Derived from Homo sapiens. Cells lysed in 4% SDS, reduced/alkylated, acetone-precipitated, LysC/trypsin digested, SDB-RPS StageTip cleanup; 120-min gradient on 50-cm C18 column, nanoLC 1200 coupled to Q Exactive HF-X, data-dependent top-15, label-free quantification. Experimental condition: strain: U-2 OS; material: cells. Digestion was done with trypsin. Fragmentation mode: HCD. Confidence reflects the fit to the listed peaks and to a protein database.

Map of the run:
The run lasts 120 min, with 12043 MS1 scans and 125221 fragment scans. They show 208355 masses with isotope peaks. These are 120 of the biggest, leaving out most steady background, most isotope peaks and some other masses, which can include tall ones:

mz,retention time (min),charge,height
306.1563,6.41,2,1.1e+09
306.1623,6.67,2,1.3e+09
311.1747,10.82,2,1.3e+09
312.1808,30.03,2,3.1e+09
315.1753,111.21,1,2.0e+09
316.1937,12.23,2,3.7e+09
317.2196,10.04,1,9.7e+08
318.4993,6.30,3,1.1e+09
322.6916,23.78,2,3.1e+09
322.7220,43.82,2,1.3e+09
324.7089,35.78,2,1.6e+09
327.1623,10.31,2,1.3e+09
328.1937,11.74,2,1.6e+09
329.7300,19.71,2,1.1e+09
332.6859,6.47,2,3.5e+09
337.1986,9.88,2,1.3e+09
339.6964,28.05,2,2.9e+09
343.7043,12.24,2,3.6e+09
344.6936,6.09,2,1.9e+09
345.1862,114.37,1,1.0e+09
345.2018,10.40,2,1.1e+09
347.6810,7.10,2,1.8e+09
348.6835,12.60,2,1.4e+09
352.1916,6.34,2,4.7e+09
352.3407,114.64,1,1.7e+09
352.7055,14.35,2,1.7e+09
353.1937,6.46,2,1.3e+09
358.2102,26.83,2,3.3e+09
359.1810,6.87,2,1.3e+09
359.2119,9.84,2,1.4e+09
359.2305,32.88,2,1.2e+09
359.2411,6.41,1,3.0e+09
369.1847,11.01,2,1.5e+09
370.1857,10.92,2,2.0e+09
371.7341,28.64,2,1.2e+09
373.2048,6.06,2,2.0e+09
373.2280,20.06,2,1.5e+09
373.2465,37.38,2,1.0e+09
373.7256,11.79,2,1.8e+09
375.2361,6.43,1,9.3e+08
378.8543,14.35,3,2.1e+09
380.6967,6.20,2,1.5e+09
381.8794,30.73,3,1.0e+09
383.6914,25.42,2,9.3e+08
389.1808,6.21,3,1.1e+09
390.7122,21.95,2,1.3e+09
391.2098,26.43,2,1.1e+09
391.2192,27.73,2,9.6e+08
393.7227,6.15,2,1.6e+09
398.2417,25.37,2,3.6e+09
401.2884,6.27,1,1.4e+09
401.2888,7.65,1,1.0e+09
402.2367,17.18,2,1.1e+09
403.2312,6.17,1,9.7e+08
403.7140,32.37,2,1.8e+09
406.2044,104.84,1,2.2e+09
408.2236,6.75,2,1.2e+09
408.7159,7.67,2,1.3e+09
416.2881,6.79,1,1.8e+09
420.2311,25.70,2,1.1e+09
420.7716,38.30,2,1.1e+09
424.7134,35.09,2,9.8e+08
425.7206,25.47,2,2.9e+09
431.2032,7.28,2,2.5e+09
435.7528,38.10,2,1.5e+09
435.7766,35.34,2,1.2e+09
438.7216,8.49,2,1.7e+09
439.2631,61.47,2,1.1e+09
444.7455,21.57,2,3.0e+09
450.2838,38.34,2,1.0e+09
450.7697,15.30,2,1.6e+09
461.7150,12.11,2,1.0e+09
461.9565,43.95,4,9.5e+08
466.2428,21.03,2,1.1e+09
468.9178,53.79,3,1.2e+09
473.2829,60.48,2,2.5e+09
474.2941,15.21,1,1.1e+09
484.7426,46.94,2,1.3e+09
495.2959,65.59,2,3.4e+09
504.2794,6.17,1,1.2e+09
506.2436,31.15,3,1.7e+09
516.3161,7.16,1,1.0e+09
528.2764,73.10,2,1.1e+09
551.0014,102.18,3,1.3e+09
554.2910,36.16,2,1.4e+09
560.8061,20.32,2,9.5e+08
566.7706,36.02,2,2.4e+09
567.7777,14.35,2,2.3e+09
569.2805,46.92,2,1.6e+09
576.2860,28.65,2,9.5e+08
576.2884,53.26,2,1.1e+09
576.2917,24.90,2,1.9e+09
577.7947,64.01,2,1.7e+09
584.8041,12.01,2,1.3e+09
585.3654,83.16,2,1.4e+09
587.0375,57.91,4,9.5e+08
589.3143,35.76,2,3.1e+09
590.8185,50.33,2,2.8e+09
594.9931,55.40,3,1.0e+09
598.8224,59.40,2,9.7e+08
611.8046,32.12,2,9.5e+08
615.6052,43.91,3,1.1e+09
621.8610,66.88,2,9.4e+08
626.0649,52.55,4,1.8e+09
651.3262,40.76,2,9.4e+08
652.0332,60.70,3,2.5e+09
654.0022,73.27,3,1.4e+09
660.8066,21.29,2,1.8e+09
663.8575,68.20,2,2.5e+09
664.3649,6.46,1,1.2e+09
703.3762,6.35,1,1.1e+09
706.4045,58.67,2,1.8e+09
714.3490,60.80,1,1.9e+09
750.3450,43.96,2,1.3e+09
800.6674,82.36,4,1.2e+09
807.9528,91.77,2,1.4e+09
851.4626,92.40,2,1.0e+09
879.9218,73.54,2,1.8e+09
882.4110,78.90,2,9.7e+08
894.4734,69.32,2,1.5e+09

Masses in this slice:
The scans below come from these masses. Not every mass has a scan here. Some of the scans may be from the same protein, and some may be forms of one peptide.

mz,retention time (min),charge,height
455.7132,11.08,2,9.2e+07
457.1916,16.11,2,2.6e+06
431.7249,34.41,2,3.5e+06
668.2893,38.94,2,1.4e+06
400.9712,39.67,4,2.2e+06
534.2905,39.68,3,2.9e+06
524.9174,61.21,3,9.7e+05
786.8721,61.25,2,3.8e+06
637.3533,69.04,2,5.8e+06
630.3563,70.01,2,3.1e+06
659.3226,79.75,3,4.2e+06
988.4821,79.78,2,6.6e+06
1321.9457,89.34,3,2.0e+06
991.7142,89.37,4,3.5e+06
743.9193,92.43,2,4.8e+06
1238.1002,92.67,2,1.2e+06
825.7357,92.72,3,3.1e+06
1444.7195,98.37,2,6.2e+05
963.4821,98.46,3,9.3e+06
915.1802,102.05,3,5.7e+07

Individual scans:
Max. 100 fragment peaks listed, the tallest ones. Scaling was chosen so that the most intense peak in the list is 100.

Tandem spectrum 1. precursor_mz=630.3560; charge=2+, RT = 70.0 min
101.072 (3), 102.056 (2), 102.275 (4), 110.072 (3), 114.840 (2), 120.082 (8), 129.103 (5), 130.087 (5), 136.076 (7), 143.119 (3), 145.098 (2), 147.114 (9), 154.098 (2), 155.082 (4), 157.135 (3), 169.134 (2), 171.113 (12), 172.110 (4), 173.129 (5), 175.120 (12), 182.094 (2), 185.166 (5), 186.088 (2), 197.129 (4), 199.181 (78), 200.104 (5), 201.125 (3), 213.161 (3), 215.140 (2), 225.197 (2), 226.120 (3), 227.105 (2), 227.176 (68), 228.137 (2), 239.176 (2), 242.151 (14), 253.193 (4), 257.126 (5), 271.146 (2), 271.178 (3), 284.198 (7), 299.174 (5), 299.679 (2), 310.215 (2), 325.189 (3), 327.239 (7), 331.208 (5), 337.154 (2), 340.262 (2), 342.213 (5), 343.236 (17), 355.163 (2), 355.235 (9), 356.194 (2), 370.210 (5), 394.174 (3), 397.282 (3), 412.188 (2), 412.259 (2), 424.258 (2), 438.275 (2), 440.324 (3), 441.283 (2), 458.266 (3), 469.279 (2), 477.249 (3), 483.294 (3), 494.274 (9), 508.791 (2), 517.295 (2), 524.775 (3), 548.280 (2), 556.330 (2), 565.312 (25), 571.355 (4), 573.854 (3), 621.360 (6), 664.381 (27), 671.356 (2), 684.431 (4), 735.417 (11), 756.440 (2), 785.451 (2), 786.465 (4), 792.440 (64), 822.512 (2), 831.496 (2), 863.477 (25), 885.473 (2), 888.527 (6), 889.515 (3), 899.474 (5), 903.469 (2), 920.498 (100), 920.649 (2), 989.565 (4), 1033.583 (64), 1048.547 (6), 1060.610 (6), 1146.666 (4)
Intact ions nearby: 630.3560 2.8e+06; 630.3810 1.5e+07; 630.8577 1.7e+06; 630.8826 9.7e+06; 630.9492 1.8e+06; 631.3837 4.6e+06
Rank 1: QAATGFLLDPVK
Confidence: fairly high, 90%
From: Plectin (PLEC, Q15149)
Labelled peaks: 343.236: y_3+, 147.114: y_1+, 120.082: imm F, 621.360: precursor-H2O++, 1060.610: y_10+, 888.527: y_8+, 129.103: y_1-H2O+, 899.474: b_9-H2O+, 200.104: b_2+, 130.087: y_1-NH3+, 571.355: y_5+, 172.110: a_2+, 684.431: y_6+, 989.565: y_9+, 101.072: a_1+, 458.266: y_4+, 271.146: b_3+, 831.496: y_7+, 182.094: b_2-H2O+, 671.356: b_7-H2O+, 412.188: b_5-NH3+, 355.163: b_4-NH3+

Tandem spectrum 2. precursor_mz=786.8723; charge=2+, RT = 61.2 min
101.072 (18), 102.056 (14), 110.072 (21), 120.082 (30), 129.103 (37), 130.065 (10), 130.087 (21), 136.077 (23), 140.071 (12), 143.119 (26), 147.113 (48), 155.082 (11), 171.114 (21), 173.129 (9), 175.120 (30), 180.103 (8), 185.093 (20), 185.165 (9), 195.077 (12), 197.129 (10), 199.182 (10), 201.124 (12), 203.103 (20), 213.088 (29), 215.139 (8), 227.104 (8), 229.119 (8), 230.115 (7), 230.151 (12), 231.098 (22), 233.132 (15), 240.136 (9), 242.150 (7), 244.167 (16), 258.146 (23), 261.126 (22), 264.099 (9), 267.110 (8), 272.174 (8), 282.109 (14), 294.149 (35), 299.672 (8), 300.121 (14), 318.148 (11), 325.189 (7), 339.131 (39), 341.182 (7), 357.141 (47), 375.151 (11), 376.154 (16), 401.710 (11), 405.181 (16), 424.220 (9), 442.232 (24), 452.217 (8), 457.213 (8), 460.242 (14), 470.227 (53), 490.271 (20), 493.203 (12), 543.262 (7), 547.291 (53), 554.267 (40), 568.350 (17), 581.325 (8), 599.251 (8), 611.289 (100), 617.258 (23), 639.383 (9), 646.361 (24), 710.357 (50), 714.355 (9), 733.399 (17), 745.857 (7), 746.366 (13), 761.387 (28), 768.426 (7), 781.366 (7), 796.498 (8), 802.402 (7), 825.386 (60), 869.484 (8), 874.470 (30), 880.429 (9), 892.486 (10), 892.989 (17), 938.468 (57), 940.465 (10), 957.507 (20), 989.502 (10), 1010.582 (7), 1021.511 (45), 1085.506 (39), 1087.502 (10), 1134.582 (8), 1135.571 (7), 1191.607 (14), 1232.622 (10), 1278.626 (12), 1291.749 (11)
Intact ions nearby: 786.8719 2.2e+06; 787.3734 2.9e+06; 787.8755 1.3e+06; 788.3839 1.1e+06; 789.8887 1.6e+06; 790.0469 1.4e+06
Rank 1: ETSGLM[+15.9949]LDVGPYM[+15.9949]K
Confidence: high, 99%
From: Phospholysine phosphohistidine inorganic pyrophosphate phosphatase (LHPP, Q9H008)
Labelled peaks: 611.289: y_5+, 825.386: y_7+, 938.468: y_8+, 470.227: b_5-H2O+, 547.291: y_5-CH4SO+, 710.357: y_6+, 147.113: y_1+, 357.141: b_4-H2O+, 1021.511: y_9-CH4SO+, 554.267: y_4+, 1085.506: y_9+, 129.103: y_1-H2O+, 294.149: y_2+, 874.470: y_8-CH4SO+, 213.088: b_2-H2O+, 761.387: y_7-CH4SO+, 646.361: y_6-CH4SO+, 136.077: imm Y, 617.258: b_6-H2O+, 258.146: internal-SGL, 231.098: b_2+, 130.087: y_1-NH3+, 203.103: a_2+, 490.271: y_4-CH4SO+, 376.154: internal-M[+15.9949]LD, 405.181: internal-SGLM[+15.9949], 300.121: b_3-H2O+, 1191.607: y_11-CH4SO+, 102.056: a_1+, 230.151: y_2-CH4SO+, 318.148: internal-GLM[+15.9949], 375.151: b_4+, 240.136: internal-SGL-H2O, 457.213: y_3+, 543.262: y_9++

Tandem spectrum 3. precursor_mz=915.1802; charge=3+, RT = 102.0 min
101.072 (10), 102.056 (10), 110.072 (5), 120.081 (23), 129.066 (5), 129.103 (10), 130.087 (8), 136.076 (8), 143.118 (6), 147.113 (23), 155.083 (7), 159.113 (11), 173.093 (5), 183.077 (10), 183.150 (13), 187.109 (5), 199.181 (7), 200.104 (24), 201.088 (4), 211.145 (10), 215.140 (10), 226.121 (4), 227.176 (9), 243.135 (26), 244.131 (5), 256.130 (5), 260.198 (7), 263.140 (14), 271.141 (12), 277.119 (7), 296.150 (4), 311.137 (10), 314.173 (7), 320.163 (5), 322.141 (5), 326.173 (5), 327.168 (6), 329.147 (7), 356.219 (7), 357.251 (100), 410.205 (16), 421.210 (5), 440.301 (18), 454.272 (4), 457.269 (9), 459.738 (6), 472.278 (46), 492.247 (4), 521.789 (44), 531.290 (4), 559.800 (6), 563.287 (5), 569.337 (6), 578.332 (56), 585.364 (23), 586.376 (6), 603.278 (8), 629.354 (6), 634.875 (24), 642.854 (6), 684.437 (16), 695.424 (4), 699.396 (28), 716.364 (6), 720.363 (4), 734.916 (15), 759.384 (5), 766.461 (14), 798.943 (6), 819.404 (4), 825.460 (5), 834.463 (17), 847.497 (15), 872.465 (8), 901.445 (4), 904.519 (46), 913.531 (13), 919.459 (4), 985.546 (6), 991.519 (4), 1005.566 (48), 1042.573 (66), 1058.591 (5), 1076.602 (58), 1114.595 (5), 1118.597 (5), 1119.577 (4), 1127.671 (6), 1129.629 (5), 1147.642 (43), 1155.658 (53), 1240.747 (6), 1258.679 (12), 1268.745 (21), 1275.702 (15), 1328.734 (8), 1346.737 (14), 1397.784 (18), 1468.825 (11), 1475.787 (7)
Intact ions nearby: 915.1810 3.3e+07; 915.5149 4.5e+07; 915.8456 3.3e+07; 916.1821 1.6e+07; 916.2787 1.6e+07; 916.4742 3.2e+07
Rank 1: GIIRPGTAFELLEAQAATGYVIDPIK
Confidence: high, 99%
From: Plectin (PLEC, Q15149)
Labelled peaks: 357.251: y_3+, 1042.573: b_10+, 1076.602: y_10+, 578.332: b_11++, 1155.658: b_11+, 1005.566: y_9+, 472.278: y_4+, 904.519: y_8+, 521.789: b_10++, 1147.642: y_11+, 699.396: b_13++, 243.135: internal-EL, 634.875: b_12++, 200.104: internal-AQ, 147.113: y_1+, 120.081: imm F, 585.364: y_5+, 1268.745: b_12+, 440.301: b_4+, 1397.784: b_13+, 834.463: b_16++, 684.437: y_6+, 847.497: y_7+, 734.916: b_14++, 1275.702: y_12+, 1346.737: y_13+, 263.140: internal-YV, 766.461: b_8+, 183.150: internal-PI-CO, 913.531: b_9+, 271.141: internal-AQA, 1258.679: y_12-NH3+, 1468.825: b_14+, 211.145: internal-PI, 311.137: internal-EAQ-H2O, 183.077: internal-EA-H2O, 101.072: imm Q, 129.103: y_1-H2O+, 215.140: internal-EL-CO, 102.056: imm E, 227.176: internal-II, 457.269: b_9++, 603.278: internal-PGTAFE, 130.087: y_1-NH3+, 136.076: imm Y, 1328.734: y_13-H2O+, 199.181: internal-II-CO, 314.173: internal-LEA, 1475.787: y_14+, 277.119: internal-FE, 155.083: internal-PG, 260.198: y_2+, 356.219: internal-ELL, 329.147: internal-EAQ, 1240.747: a_12+, 327.168: internal-PGTA, 629.354: y_12-H2O++, 143.118: a_2+, 798.943: b_15++, 322.141: internal-TGY, 1058.591: y_10-H2O+, 1129.629: y_11-H2O+, 173.093: internal-TA, 320.163: internal-TAF, 326.173: internal-IDP, 421.210: internal-TGYV, 244.131: internal-AAT, 256.130: internal-PGT, 825.460: b_16-H2O++, 695.424: b_7+, 201.088: internal-EA, 226.121: internal-AAT-H2O, 454.272: y_4-H2O+

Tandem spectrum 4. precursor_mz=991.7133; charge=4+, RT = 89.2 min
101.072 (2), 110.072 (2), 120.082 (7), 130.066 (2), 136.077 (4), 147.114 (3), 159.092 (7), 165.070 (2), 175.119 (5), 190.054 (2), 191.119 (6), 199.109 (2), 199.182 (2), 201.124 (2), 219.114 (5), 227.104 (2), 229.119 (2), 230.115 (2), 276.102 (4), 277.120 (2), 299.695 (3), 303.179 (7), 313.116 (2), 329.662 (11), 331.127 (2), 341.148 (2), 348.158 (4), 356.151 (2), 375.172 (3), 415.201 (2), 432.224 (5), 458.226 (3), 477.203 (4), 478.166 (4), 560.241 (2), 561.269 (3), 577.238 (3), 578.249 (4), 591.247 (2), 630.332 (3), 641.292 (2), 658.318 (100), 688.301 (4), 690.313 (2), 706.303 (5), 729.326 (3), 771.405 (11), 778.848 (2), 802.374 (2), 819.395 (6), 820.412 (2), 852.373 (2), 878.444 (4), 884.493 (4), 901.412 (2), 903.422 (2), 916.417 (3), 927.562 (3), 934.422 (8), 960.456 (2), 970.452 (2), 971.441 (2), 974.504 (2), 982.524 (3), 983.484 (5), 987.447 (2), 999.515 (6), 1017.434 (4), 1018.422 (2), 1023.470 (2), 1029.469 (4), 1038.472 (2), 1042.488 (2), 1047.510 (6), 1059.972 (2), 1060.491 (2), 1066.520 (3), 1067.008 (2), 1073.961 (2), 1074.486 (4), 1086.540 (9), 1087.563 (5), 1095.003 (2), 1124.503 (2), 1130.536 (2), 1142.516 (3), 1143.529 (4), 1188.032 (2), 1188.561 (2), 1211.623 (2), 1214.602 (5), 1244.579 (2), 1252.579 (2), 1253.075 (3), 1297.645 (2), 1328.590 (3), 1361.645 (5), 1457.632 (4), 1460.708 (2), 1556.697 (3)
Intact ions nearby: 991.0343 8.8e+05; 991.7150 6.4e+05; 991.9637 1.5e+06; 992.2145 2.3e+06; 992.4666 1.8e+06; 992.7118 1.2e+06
Rank 1: AFEETQIDIPGGGSHGGSTM[+15.9949]SLWEVM[+15.9949]QSDLIPEEQR
Confidence: high, 99%
From: Plectin (PLEC, Q15149)
Labelled peaks: 658.318: y_5+, 771.405: y_6+, 329.662: y_5++, 1086.540: y_9+, 934.422: b_8+, 303.179: y_2+, 159.092: imm W, 120.082: imm F, 191.119: a_2+, 819.395: b_7+, 999.515: y_8+, 1047.510: b_9+, 432.224: y_3+, 219.114: b_2+, 175.119: y_1+, 706.303: b_6+, 1214.602: y_10+, 1361.645: y_11+, 276.102: internal-M[+15.9949]Q, 1029.469: b_21-H2O++, 478.166: internal-M[+15.9949]QSD, 884.493: y_7+, 578.249: b_5+, 348.158: b_3+, 688.301: b_6-H2O+, 477.203: b_4+, 561.269: y_4+, 916.417: b_8-H2O+, 1253.075: b_24++ iso1, 375.172: internal-VM[+15.9949]Q, 458.226: internal-TQID, 331.127: internal-QSD, 199.109: internal-PE-CO, 230.115: internal-TQ, 560.241: b_5-H2O+, 101.072: imm Q, 1038.472: b_21++, 229.119: internal-ID, 1095.003: b_22++, 802.374: b_7-NH3+, 1188.032: b_23++, 987.447: precursor-NH3++++, 110.072: imm H, 227.104: internal-PE, 641.292: y_5-NH3+, 313.116: internal-QSD-H2O, 1252.579: b_24++, 1297.645: y_11-CH4SO+, 201.124: internal-SL, 415.201: y_3-NH3+, 277.120: internal-FE, 1460.708: y_12+

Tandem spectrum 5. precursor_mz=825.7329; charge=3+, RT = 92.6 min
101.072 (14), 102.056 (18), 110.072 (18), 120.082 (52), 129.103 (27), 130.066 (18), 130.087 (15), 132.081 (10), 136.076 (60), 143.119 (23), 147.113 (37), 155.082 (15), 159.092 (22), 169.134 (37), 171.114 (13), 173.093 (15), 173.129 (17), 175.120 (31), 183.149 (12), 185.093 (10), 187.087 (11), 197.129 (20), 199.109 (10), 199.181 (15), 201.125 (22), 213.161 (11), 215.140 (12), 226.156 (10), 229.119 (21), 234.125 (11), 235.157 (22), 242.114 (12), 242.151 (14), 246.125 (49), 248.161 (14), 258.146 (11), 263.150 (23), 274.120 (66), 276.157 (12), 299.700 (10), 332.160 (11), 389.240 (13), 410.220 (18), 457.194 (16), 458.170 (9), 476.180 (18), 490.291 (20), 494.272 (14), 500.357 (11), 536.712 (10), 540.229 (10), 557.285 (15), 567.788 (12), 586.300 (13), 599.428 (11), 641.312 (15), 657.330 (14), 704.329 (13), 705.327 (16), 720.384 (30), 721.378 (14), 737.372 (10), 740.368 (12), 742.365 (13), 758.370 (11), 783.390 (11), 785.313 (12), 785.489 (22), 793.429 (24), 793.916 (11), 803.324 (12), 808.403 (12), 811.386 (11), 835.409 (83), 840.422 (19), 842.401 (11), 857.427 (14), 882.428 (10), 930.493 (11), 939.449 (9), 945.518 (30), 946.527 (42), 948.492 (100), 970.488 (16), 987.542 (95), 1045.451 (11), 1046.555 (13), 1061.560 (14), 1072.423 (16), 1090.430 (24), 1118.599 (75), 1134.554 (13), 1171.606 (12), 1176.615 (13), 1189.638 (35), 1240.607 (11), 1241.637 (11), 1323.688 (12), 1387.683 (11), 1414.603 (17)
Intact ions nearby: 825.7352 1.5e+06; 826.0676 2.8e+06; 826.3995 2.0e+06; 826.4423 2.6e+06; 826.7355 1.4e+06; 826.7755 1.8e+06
Rank 1: SWSDPTEETGPVAGILDTETLEK
Confidence: high, 99%
From: Plectin (PLEC, Q15149)
Labelled peaks: 948.492: y_8+, 835.409: y_7+, 1118.599: y_10+, 274.120: b_2+, 246.125: a_2+, 147.113: y_1+, 1189.638: y_11+, 720.384: y_6+, 129.103: y_1-H2O+, 1090.430: b_10+, 159.092: imm W, 490.291: y_4+, 102.056: imm E, 130.066: y_2-NH3++, 476.180: b_4+, 1414.603: b_14+, 1072.423: b_10-H2O+, 457.194: internal-PTEE, 130.087: y_1-NH3+, 242.151: internal-AGI, 389.240: y_3+, 785.313: b_7-H2O+, 803.324: b_7+, 276.157: y_2+, 258.146: y_2-H2O+, 930.493: y_8-H2O+, 458.170: b_4-H2O+

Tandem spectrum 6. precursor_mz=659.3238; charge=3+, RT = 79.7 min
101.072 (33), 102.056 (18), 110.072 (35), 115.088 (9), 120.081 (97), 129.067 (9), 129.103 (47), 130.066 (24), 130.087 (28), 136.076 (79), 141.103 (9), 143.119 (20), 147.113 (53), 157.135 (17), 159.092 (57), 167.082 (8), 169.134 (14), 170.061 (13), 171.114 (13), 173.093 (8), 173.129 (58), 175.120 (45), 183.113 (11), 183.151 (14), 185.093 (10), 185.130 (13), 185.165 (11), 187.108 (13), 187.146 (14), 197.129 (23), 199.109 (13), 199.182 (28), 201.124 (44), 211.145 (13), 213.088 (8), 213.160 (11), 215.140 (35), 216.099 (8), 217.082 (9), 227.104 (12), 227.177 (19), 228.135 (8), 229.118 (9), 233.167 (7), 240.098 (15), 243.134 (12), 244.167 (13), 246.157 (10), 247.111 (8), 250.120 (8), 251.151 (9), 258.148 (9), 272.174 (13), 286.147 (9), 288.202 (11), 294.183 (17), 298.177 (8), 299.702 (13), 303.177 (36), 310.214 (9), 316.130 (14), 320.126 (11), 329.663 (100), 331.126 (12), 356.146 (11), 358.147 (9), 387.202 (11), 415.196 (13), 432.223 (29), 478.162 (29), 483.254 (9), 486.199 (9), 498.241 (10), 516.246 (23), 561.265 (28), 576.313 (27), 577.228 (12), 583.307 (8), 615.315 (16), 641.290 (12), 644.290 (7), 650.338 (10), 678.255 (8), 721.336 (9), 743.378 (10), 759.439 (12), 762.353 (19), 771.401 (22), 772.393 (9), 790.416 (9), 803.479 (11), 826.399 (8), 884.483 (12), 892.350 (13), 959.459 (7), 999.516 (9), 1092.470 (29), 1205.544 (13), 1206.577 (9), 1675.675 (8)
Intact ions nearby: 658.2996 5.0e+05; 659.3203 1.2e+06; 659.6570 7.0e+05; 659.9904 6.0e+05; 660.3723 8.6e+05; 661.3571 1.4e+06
Relative to scan 4, the neutral mass is about 1987.87 Da lighter. Shared peaks include that scan's y_1+, y_2+, y_3+, y_4+, y_5++, y_6+, y_7+ and y_8+.
Rank 1: SLWEVM[+15.9949]QSDLIPEEQR
Confidence: high, 99%
From: Plectin (PLEC, Q15149)
Labelled peaks: 329.663: y_5++, 173.129: a_2+, 159.092: imm W, 175.120: y_1+, 201.124: b_2+, 303.177: y_2+, 101.072: imm Q, 432.223: y_3+, 1092.470: b_9+, 478.162: internal-M[+15.9949]QSD, 561.265: y_4+, 516.246: b_4+, 771.401: y_6+, 762.353: b_6+, 102.056: imm E, 615.315: b_5+, 1205.544: b_10+, 415.196: y_3-NH3+, 884.483: y_7+, 641.290: y_5-NH3+, 331.126: internal-QSD, 387.202: b_3+, 183.113: b_2-H2O+, 356.146: internal-PEE, 498.241: b_4-H2O+, 286.147: y_2-NH3+, 999.516: y_8+

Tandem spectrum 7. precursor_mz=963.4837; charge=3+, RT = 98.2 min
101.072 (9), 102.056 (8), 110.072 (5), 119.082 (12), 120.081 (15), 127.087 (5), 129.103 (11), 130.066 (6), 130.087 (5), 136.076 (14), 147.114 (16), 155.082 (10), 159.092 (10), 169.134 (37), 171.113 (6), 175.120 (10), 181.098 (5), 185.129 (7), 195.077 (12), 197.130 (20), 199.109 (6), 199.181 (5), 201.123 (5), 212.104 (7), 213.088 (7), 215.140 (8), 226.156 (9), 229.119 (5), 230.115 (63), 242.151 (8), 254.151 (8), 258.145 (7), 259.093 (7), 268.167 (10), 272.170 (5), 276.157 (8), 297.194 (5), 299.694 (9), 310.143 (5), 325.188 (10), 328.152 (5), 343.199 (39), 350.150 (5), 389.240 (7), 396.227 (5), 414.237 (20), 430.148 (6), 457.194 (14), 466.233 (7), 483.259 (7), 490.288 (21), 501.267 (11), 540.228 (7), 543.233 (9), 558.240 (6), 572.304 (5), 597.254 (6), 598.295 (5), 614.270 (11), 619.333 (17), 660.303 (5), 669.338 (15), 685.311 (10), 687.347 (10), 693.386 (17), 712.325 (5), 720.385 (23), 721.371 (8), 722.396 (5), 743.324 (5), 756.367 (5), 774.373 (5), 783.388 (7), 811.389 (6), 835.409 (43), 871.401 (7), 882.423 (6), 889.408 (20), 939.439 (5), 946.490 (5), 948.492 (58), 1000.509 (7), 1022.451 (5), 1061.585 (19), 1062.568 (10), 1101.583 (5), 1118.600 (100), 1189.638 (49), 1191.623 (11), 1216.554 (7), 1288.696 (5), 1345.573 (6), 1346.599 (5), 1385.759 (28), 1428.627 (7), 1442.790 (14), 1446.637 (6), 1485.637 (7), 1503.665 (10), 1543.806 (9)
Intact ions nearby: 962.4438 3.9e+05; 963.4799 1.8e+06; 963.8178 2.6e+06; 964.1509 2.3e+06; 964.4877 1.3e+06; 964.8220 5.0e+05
Against scan 5, this peptide measures about 413.25 Da heavier. Shared peaks include that scan's y_2+, y_3+, y_4+, y_6+, y_7+, y_8+, y_10+ and y_11+. Shifted by that mass: that scan's b_7+ to 1216.554 (b_11+ here), b_10+ to 1503.665 (b_14+ here).
Rank 1: TQLASWSDPTEETGPVAGILDTETLEK
Confidence: high, 99%
From: Plectin (PLEC, Q15149)
Labelled peaks: 1118.600: y_10+, 230.115: b_2+, 948.492: y_8+, 1189.638: y_11+, 835.409: y_7+, 343.199: b_3+, 169.134: internal-PV-CO, 1385.759: y_13+, 720.385: y_6+, 490.288: y_4+, 414.237: b_4+, 197.130: internal-PV, 889.408: b_8+, 1061.585: y_9+, 619.333: y_5+, 693.386: y_13++, 147.114: y_1+, 669.338: b_6-H2O+, 457.194: internal-PTEE, 1442.790: y_14+, 501.267: b_5+, 129.103: y_1-H2O+, 159.092: imm W, 155.082: internal-GP, 1503.665: b_14+, 268.167: internal-PVA, 325.188: b_3-H2O+, 687.347: b_6+, 101.072: imm Q, 102.056: imm E, 215.140: internal-TL, 276.157: y_2+, 242.151: internal-QL, 254.151: internal-GPV, 466.233: y_8-NH3++, 1000.509: y_19++, 1485.637: b_14-H2O+, 871.401: b_8-H2O+, 389.240: y_3+, 1216.554: b_11+, 259.093: internal-EE, 185.129: internal-LA, 212.104: b_2-H2O+, 258.145: y_2-H2O+, 213.088: b_2-NH3+, 1428.627: b_13-H2O+, 483.259: b_5-H2O+, 171.113: internal-VA, 1446.637: b_13+, 199.109: internal-PT, 558.240: internal-PTEET, 328.152: internal-PTE, 396.227: b_4-H2O+, 130.087: y_1-NH3+, 310.143: internal-PTE-H2O, 774.373: b_7+, 201.123: internal-LD-CO, 1101.583: y_10-NH3+, 127.087: internal-GP-CO, 756.367: b_7-H2O+, 229.119: internal-LD, 1288.696: y_12+, 181.098: internal-PT-H2O

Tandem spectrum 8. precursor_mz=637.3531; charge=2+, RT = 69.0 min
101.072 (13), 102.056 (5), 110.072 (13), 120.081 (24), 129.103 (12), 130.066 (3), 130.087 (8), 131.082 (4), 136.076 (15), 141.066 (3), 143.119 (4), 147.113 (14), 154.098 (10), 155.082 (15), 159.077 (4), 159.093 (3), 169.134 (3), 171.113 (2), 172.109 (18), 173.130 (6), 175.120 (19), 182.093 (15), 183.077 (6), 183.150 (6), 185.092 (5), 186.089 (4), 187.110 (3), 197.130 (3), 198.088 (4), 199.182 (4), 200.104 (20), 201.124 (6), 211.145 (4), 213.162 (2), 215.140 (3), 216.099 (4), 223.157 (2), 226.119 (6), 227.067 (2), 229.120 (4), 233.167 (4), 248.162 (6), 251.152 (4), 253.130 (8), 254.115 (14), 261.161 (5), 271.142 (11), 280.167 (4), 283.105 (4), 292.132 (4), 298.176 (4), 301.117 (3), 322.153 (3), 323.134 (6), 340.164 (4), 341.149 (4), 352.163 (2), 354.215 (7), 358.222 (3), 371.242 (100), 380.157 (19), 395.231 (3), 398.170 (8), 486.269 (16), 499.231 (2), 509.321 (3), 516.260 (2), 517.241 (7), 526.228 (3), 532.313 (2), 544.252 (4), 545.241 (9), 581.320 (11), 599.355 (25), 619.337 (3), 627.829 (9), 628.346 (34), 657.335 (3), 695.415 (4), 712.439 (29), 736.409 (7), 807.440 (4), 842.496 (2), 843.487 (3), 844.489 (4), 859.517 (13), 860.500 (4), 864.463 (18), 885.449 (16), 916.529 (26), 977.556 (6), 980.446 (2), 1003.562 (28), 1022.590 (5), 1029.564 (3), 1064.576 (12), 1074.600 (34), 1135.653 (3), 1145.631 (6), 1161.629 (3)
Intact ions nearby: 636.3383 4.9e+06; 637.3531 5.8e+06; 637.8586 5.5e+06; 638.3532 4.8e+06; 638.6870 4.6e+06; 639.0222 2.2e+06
Rank 1: QAASGFLLDPVR
Confidence: high, 99%
From: Plectin (PLEC, Q15149)
Labelled peaks: 371.242: y_3+, 628.346: precursor-H2O++, 1074.600: y_10+, 712.439: y_6+, 1003.562: y_9+, 916.529: y_8+, 599.355: y_5+, 120.081: imm F, 200.104: b_2+, 175.120: y_1+, 172.109: a_2+, 486.269: y_4+, 885.449: b_9-H2O+, 182.093: b_2-H2O+, 254.115: b_3-NH3+, 101.072: a_1+, 271.142: b_3+, 545.241: b_6-NH3+, 253.130: b_3-H2O+, 398.170: b_5-NH3+, 354.215: y_3-NH3+, 1145.631: y_11+, 183.077: b_2-NH3+, 201.124: internal-LD-CO, 261.161: internal-FL, 216.099: internal-ASG, 159.077: internal-AS, 292.132: internal-SGF, 695.415: y_6-NH3+, 131.082: internal-AS-CO, 544.252: b_6-H2O+, 229.120: internal-LD, 341.149: b_4-NH3+, 340.164: b_4-H2O+, 198.088: internal-ASG-H2O, 233.167: internal-FL-CO, 657.335: b_7-H2O+, 141.066: internal-AS-H2O, 197.130: internal-PV, 169.134: internal-PV-CO

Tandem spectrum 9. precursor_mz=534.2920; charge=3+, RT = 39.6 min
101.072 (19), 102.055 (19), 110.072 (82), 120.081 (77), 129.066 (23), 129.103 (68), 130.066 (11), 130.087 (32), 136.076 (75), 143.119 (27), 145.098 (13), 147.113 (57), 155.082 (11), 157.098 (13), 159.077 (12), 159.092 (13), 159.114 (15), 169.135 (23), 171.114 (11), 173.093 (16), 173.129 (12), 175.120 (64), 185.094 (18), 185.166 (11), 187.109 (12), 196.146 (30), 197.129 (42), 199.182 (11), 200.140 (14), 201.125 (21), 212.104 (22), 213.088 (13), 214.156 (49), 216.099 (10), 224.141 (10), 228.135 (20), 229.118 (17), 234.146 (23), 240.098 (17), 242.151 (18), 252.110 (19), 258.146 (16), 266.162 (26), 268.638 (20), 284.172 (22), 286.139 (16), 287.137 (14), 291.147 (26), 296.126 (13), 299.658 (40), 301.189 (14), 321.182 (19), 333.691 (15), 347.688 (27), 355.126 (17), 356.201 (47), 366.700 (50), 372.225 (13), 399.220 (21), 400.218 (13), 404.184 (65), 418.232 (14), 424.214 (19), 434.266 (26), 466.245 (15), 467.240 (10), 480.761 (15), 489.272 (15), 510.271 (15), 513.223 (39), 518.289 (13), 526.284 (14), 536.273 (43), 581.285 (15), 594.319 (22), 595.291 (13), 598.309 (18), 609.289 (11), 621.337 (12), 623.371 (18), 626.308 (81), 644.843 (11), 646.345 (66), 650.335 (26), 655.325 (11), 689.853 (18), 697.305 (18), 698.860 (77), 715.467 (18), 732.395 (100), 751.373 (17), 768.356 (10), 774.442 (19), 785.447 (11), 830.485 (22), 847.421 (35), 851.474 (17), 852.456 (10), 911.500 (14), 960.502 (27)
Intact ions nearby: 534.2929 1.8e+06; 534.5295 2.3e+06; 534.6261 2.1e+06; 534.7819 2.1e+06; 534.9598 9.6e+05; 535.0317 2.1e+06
Rank 1: QIATGGIIDPVHSHR
Confidence: high, 99%
From: Plectin (PLEC, Q15149) (or a close relative)
Labelled peaks: 732.395: y_6+, 110.072: imm H, 175.120: y_1+, 366.700: y_6++, 214.156: a_2+, 536.273: y_4+, 847.421: y_7+, 960.502: y_8+, 594.319: y_11++, 228.135: internal-GGI, 268.638: y_4++, 424.214: y_7++, 101.072: a_1+, 242.151: b_2+, 851.474: b_9-H2O+, 510.271: b_6-H2O+, 480.761: y_8++, 287.137: internal-ATGG, 644.843: y_12++, 216.099: internal-TGG, 224.141: b_2-H2O+, 852.456: b_9-NH3+

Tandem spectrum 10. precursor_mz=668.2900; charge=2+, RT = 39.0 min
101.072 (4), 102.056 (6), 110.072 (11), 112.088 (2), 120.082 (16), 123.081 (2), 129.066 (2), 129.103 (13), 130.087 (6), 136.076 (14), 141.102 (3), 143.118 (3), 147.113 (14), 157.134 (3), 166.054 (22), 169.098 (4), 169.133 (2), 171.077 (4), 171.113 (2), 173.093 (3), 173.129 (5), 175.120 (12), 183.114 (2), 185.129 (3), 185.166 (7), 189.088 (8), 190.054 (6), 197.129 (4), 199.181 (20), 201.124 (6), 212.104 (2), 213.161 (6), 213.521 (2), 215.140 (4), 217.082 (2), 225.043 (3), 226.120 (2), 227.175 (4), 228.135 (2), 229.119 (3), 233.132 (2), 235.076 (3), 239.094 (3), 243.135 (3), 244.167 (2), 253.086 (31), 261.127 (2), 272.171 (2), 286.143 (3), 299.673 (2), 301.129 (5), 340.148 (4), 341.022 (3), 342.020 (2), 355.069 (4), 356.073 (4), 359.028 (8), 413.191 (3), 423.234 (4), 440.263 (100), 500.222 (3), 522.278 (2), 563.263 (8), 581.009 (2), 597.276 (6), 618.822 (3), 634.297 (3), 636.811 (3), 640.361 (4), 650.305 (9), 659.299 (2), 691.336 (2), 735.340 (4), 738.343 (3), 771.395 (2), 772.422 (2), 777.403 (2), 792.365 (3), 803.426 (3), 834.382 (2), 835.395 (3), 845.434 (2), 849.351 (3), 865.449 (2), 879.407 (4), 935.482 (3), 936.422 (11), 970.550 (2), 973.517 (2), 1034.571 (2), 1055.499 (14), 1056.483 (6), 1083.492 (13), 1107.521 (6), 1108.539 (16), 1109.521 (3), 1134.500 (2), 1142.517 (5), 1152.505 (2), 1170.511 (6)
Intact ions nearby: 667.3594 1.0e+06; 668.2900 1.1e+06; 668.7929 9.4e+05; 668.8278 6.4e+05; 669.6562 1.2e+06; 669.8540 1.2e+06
Rank 1: RGSFDATGSGFSM[+15.9949]
Confidence: high, 99%
From: Plectin (PLEC, Q15149)
Labelled peaks: 253.086: y_2+, 166.054: y_1+, 120.082: imm F, 1055.499: a_11+, 1083.492: b_11+, 936.422: b_10+, 563.263: b_5+, 189.088: y_2-CH4SO+, 1170.511: b_12+, 102.056: y_1-CH4SO+, 735.340: b_7+, 879.407: b_9+, 792.365: b_8+, 634.297: b_6+, 235.076: y_2-H2O+, 112.088: imm R-NH3, 1152.505: b_12-H2O+

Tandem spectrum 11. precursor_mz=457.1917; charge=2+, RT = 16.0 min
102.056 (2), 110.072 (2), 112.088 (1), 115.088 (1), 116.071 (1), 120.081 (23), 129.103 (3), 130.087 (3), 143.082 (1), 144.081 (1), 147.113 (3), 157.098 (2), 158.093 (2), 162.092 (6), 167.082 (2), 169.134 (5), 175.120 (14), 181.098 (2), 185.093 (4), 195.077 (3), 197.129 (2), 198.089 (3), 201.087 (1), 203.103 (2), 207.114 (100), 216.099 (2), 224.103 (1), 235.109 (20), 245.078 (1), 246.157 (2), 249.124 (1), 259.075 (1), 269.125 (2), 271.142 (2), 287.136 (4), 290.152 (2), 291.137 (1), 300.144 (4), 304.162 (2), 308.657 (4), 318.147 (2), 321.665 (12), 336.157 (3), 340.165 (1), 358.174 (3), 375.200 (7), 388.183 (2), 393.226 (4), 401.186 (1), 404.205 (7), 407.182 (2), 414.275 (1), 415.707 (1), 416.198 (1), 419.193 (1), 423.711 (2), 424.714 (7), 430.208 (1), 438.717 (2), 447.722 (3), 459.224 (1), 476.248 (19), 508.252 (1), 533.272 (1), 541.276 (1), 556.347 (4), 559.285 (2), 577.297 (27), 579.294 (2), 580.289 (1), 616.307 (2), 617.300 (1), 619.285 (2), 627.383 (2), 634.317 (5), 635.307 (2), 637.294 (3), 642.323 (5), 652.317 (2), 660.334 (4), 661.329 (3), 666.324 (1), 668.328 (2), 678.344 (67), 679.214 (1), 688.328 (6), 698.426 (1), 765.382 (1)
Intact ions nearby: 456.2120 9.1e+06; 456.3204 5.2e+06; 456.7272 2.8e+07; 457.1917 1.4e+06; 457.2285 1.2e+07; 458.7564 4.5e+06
Rank 1: EM[+15.9949]EDFAR
Confidence: fairly high, 90%
From: Isoform 3 of Rho guanine nucleotide exchange factor 1 (ARHGEF1, Q92888-3) (or a close relative)
Labelled peaks: 120.081: imm F, 175.120: y_1+, 393.226: y_3+, 637.294: y_5+, 619.285: y_5-H2O+, 246.157: y_2+, 102.056: a_1+, 158.093: y_1-NH3+, 259.075: b_2-H2O+, 112.088: imm R-NH3, 508.252: y_4+

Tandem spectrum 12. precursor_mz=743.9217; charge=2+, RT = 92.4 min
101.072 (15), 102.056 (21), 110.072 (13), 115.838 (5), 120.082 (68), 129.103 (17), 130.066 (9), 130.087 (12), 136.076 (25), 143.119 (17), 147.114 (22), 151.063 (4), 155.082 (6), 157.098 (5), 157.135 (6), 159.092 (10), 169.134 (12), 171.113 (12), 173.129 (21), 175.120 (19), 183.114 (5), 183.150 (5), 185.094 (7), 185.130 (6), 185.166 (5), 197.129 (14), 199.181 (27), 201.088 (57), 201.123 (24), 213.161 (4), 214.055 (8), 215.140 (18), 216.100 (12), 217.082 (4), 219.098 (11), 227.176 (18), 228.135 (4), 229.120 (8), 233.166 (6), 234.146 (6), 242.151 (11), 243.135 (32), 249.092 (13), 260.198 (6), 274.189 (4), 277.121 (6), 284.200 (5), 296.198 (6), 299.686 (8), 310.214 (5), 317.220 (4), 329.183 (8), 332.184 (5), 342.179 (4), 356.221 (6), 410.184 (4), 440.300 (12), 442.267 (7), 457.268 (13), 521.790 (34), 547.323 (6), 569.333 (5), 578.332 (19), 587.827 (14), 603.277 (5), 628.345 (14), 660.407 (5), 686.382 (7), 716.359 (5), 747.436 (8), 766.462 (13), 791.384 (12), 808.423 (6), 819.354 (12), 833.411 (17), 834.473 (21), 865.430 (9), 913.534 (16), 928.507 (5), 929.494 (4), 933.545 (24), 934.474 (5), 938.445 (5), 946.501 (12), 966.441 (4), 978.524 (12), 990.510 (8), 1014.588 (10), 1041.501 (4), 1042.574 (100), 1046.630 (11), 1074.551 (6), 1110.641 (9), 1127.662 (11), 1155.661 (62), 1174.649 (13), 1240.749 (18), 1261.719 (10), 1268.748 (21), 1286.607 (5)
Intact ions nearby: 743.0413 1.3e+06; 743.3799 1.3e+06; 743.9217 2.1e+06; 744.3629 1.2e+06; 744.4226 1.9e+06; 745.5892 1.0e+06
Against scan 3, this peptide measures about 1256.69 Da lighter. Shared peaks include that scan's b_8+, b_9+, b_9++, b_10+, b_10++, b_11+, b_11++ and b_12+. Moved by the same mass: scan 3's y_14+ to 219.098 (y_2+ here).
Rank 1: GIIRPGTAFELLEA
Confidence: high, 99%
From: Plectin (PLEC, Q15149)
Labelled peaks: 1042.574: b_10+, 120.082: imm F, 1155.661: b_11+, 201.088: y_2-H2O+, 521.790: b_10++, 102.056: imm E, 1268.748: b_12+, 578.332: b_11++, 1240.749: a_12+, 143.119: a_2+, 913.534: b_9+, 766.462: b_8+, 457.268: b_9++, 440.300: b_4+, 171.113: b_2+, 1127.662: a_11+, 219.098: y_2+, 356.221: internal-ELL, 332.184: y_3+, 284.200: b_3+, 569.333: b_11-H2O++, 603.277: internal-PGTAFE

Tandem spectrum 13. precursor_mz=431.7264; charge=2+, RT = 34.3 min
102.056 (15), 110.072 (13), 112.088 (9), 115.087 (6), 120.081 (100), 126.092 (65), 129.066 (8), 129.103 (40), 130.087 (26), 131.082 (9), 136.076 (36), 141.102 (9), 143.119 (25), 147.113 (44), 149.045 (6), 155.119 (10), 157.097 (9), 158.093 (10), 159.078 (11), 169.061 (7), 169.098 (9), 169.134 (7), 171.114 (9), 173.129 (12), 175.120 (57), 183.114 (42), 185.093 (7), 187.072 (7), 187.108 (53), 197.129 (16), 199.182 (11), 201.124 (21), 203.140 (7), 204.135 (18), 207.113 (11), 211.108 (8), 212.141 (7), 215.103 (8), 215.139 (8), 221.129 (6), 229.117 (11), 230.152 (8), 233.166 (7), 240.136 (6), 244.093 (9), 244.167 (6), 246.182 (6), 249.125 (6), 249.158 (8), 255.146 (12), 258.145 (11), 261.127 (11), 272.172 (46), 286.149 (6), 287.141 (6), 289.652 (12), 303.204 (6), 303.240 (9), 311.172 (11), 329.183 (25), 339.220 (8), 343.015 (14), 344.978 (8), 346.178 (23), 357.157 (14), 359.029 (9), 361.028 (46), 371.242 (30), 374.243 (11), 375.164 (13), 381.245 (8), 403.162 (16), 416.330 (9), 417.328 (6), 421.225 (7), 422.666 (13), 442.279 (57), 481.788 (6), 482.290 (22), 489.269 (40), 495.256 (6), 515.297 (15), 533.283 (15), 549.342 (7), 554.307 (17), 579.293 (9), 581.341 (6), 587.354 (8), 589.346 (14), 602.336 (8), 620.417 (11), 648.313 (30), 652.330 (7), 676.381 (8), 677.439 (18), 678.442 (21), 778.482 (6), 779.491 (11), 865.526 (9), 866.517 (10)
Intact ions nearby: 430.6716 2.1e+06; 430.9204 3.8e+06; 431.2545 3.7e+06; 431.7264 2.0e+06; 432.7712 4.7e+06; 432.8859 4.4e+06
Rank 1: EGSFAVPR
Confidence: high, 99%
From: Rho GTPase-activating protein 28 (ARHGAP28, Q9P2N2)
Labelled peaks: 120.081: imm F, 442.279: y_4+, 175.120: y_1+, 272.172: y_2+, 371.242: y_3+, 403.162: b_4-H2O+, 102.056: a_1+, 589.346: y_5+, 255.146: y_2-NH3+, 159.078: a_2+, 158.093: y_1-NH3+, 112.088: imm R-NH3, 676.381: y_6+, 169.061: b_2-H2O+, 187.072: b_2+

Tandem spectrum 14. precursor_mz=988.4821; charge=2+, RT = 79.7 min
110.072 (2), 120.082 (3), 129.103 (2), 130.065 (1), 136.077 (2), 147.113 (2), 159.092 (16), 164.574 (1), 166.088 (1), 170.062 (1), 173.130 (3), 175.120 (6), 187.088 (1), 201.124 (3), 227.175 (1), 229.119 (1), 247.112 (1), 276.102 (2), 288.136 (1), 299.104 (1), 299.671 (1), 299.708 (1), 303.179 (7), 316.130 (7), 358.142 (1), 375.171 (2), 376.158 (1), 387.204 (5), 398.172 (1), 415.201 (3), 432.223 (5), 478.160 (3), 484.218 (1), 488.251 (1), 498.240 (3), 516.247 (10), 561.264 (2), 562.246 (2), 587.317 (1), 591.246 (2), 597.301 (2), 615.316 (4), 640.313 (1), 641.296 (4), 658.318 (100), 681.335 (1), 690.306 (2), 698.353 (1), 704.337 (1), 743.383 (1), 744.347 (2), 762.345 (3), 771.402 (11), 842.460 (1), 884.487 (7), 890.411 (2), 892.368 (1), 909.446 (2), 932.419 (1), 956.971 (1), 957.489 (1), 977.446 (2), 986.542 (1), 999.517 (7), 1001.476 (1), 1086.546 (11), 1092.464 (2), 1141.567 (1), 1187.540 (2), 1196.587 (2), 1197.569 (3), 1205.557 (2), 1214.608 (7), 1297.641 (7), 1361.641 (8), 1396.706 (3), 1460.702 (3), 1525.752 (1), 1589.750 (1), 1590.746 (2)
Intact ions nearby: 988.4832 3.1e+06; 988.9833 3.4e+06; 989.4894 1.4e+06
Same neutral mass as scan 6, at another charge and at about the same time. Recurring here: scan 6's b_10+, y_1+, y_2+, y_3+, y_4+, y_6+, y_7+ and y_8+.
Rank 1: SLWEVM[+15.9949]QSDLIPEEQR
Confidence: high, 99%
From: Plectin (PLEC, Q15149)
Labelled peaks: 658.318: y_5+, 159.092: imm W, 1086.546: y_9+, 771.402: y_6+, 516.247: b_4+, 1361.641: y_11+, 316.130: internal-WE, 303.179: y_2+, 1297.641: y_11-CH4SO+, 884.487: y_7+, 1214.608: y_10+, 999.517: y_8+, 175.120: y_1+, 387.204: b_3+, 432.223: y_3+, 615.316: b_5+, 641.296: y_5-NH3+, 201.124: b_2+, 415.201: internal-WEV, 1396.706: y_12-CH4SO+, 478.160: internal-M[+15.9949]QSD, 1460.702: y_12+, 498.240: b_4-H2O+, 173.130: a_2+, 1197.569: y_10-NH3+, 597.301: b_5-H2O+, 1205.557: b_10+, 890.411: b_7+, 561.264: y_4+, 1092.464: b_9+, 375.171: internal-VM[+15.9949]Q, 744.347: b_6-H2O+, 977.446: b_8+, 1590.746: y_13+ iso1, 276.102: internal-M[+15.9949]Q, 1196.587: y_10-H2O+, 1187.540: b_10-H2O+, 376.158: internal-EVM[+15.9949], 488.251: a_4+, 229.119: internal-EV, 358.142: internal-EVM[+15.9949]-H2O, 640.313: y_5-H2O+, 698.353: b_6-CH4SO+, 288.136: internal-WE-CO, 247.112: internal-VM[+15.9949], 227.175: internal-LI, 1589.750: y_13+, 1525.752: y_13-CH4SO+

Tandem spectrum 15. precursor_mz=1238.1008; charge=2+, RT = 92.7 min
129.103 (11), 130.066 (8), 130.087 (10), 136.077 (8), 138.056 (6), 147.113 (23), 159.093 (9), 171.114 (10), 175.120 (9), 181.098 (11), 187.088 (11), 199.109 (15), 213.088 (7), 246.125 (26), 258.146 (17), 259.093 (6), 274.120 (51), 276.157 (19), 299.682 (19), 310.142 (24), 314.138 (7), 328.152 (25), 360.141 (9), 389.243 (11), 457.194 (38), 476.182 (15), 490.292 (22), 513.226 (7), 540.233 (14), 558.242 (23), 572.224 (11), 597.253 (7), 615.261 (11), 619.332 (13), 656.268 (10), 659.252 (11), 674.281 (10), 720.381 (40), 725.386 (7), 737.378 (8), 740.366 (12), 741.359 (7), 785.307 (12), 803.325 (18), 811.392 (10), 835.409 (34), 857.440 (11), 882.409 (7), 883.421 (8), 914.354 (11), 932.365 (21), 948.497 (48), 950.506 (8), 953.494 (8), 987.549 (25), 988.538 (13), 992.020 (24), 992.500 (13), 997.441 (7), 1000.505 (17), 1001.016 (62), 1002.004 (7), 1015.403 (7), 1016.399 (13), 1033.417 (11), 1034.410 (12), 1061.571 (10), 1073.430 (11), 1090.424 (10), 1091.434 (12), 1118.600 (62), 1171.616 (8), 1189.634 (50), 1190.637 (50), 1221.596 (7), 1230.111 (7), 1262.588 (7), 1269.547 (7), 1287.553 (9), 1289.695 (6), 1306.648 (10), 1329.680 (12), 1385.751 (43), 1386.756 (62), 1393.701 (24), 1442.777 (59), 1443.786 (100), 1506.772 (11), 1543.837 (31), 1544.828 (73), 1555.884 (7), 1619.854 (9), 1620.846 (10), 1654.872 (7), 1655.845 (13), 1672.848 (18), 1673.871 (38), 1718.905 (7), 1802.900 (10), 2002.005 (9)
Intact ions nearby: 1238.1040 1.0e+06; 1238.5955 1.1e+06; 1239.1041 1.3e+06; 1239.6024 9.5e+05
The same neutral mass as scan 5, in a different charge state and at about the same time. Recurring here: that scan's y_2+, y_3+, y_4+, y_6+, y_7+, y_8+, y_10+ and y_11+.
Rank 1: SWSDPTEETGPVAGILDTETLEK
Confidence: high, 99%
From: Plectin (PLEC, Q15149)
Labelled peaks: 1443.786: y_14+ iso1, 1118.600: y_10+, 1386.756: y_13+ iso1, 1442.777: y_14+, 274.120: b_2+, 1190.637: y_11+ iso1, 1189.634: y_11+, 948.497: y_8+, 1385.751: y_13+, 720.381: y_6+, 457.194: internal-PTEE, 835.409: y_7+, 1543.837: y_15+, 246.125: a_2+, 328.152: internal-PTE, 310.142: internal-PTE-H2O, 558.242: internal-PTEET, 147.113: y_1+, 490.292: y_4+, 932.365: b_8+, 276.157: y_2+, 1672.848: y_16+, 803.325: b_7+, 258.146: y_2-H2O+, 1000.505: y_19++, 199.109: internal-PT, 476.182: b_4+, 1655.845: y_16-NH3+, 619.332: y_5+, 785.307: b_7-H2O+, 1091.434: b_10+ iso1, 615.261: internal-PTEETG, 914.354: b_8-H2O+, 1033.417: b_9+, 389.243: y_3+, 181.098: internal-PT-H2O, 129.103: y_1-H2O+, 674.281: b_6+, 1090.424: b_10+, 1061.571: y_9+, 130.087: y_1-NH3+, 656.268: b_6-H2O+, 171.114: internal-VA, 159.093: imm W, 360.141: internal-TEE, 1171.616: y_11-H2O+, 213.088: internal-DP, 1015.403: b_9-H2O+, 1654.872: y_16-H2O+, 314.138: internal-DPT, 259.093: internal-EE

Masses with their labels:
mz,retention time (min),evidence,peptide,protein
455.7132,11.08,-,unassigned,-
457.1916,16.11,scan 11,EM[+15.9949]EDFAR,ARHGEF1 (or a close relative)
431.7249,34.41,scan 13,EGSFAVPR,ARHGAP28
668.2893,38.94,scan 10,RGSFDATGSGFSM[+15.9949],PLEC
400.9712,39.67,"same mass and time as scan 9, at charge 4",QIATGGIIDPVHSHR,PLEC (or a close relative)
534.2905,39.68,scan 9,QIATGGIIDPVHSHR,PLEC (or a close relative)
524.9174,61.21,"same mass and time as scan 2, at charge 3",ETSGLM[+15.9949]LDVGPYM[+15.9949]K,LHPP
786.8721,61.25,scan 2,ETSGLM[+15.9949]LDVGPYM[+15.9949]K,LHPP
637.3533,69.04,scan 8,QAASGFLLDPVR,PLEC
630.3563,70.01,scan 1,QAATGFLLDPVK,PLEC
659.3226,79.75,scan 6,SLWEVM[+15.9949]QSDLIPEEQR,PLEC
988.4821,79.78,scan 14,SLWEVM[+15.9949]QSDLIPEEQR,PLEC
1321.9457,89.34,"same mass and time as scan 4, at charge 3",AFEETQIDIPGGGSHGGSTM[+15.9949]SLWEVM[+15.9949]QSDLIPEEQR,PLEC
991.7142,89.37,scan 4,AFEETQIDIPGGGSHGGSTM[+15.9949]SLWEVM[+15.9949]QSDLIPEEQR,PLEC
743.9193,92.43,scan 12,GIIRPGTAFELLEA,PLEC
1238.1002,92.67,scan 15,SWSDPTEETGPVAGILDTETLEK,PLEC
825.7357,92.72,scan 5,SWSDPTEETGPVAGILDTETLEK,PLEC
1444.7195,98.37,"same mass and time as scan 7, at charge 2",TQLASWSDPTEETGPVAGILDTETLEK,PLEC
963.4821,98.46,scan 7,TQLASWSDPTEETGPVAGILDTETLEK,PLEC
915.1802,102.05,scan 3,GIIRPGTAFELLEAQAATGYVIDPIK,PLEC

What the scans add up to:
- Scans 1, 3, 4, 5, 6, 7, 8, 9, 10, 12, 14 and 15: 10 peptides of Plectin (PLEC, Q15149). These scans cover residues 2870-2881, 3605-3619, 3703-3738, 3864-3875, 4093-4118, 4402-4428 and 4640-4652 of its 4684 residues. 1 of the peptides could also come from a close relative.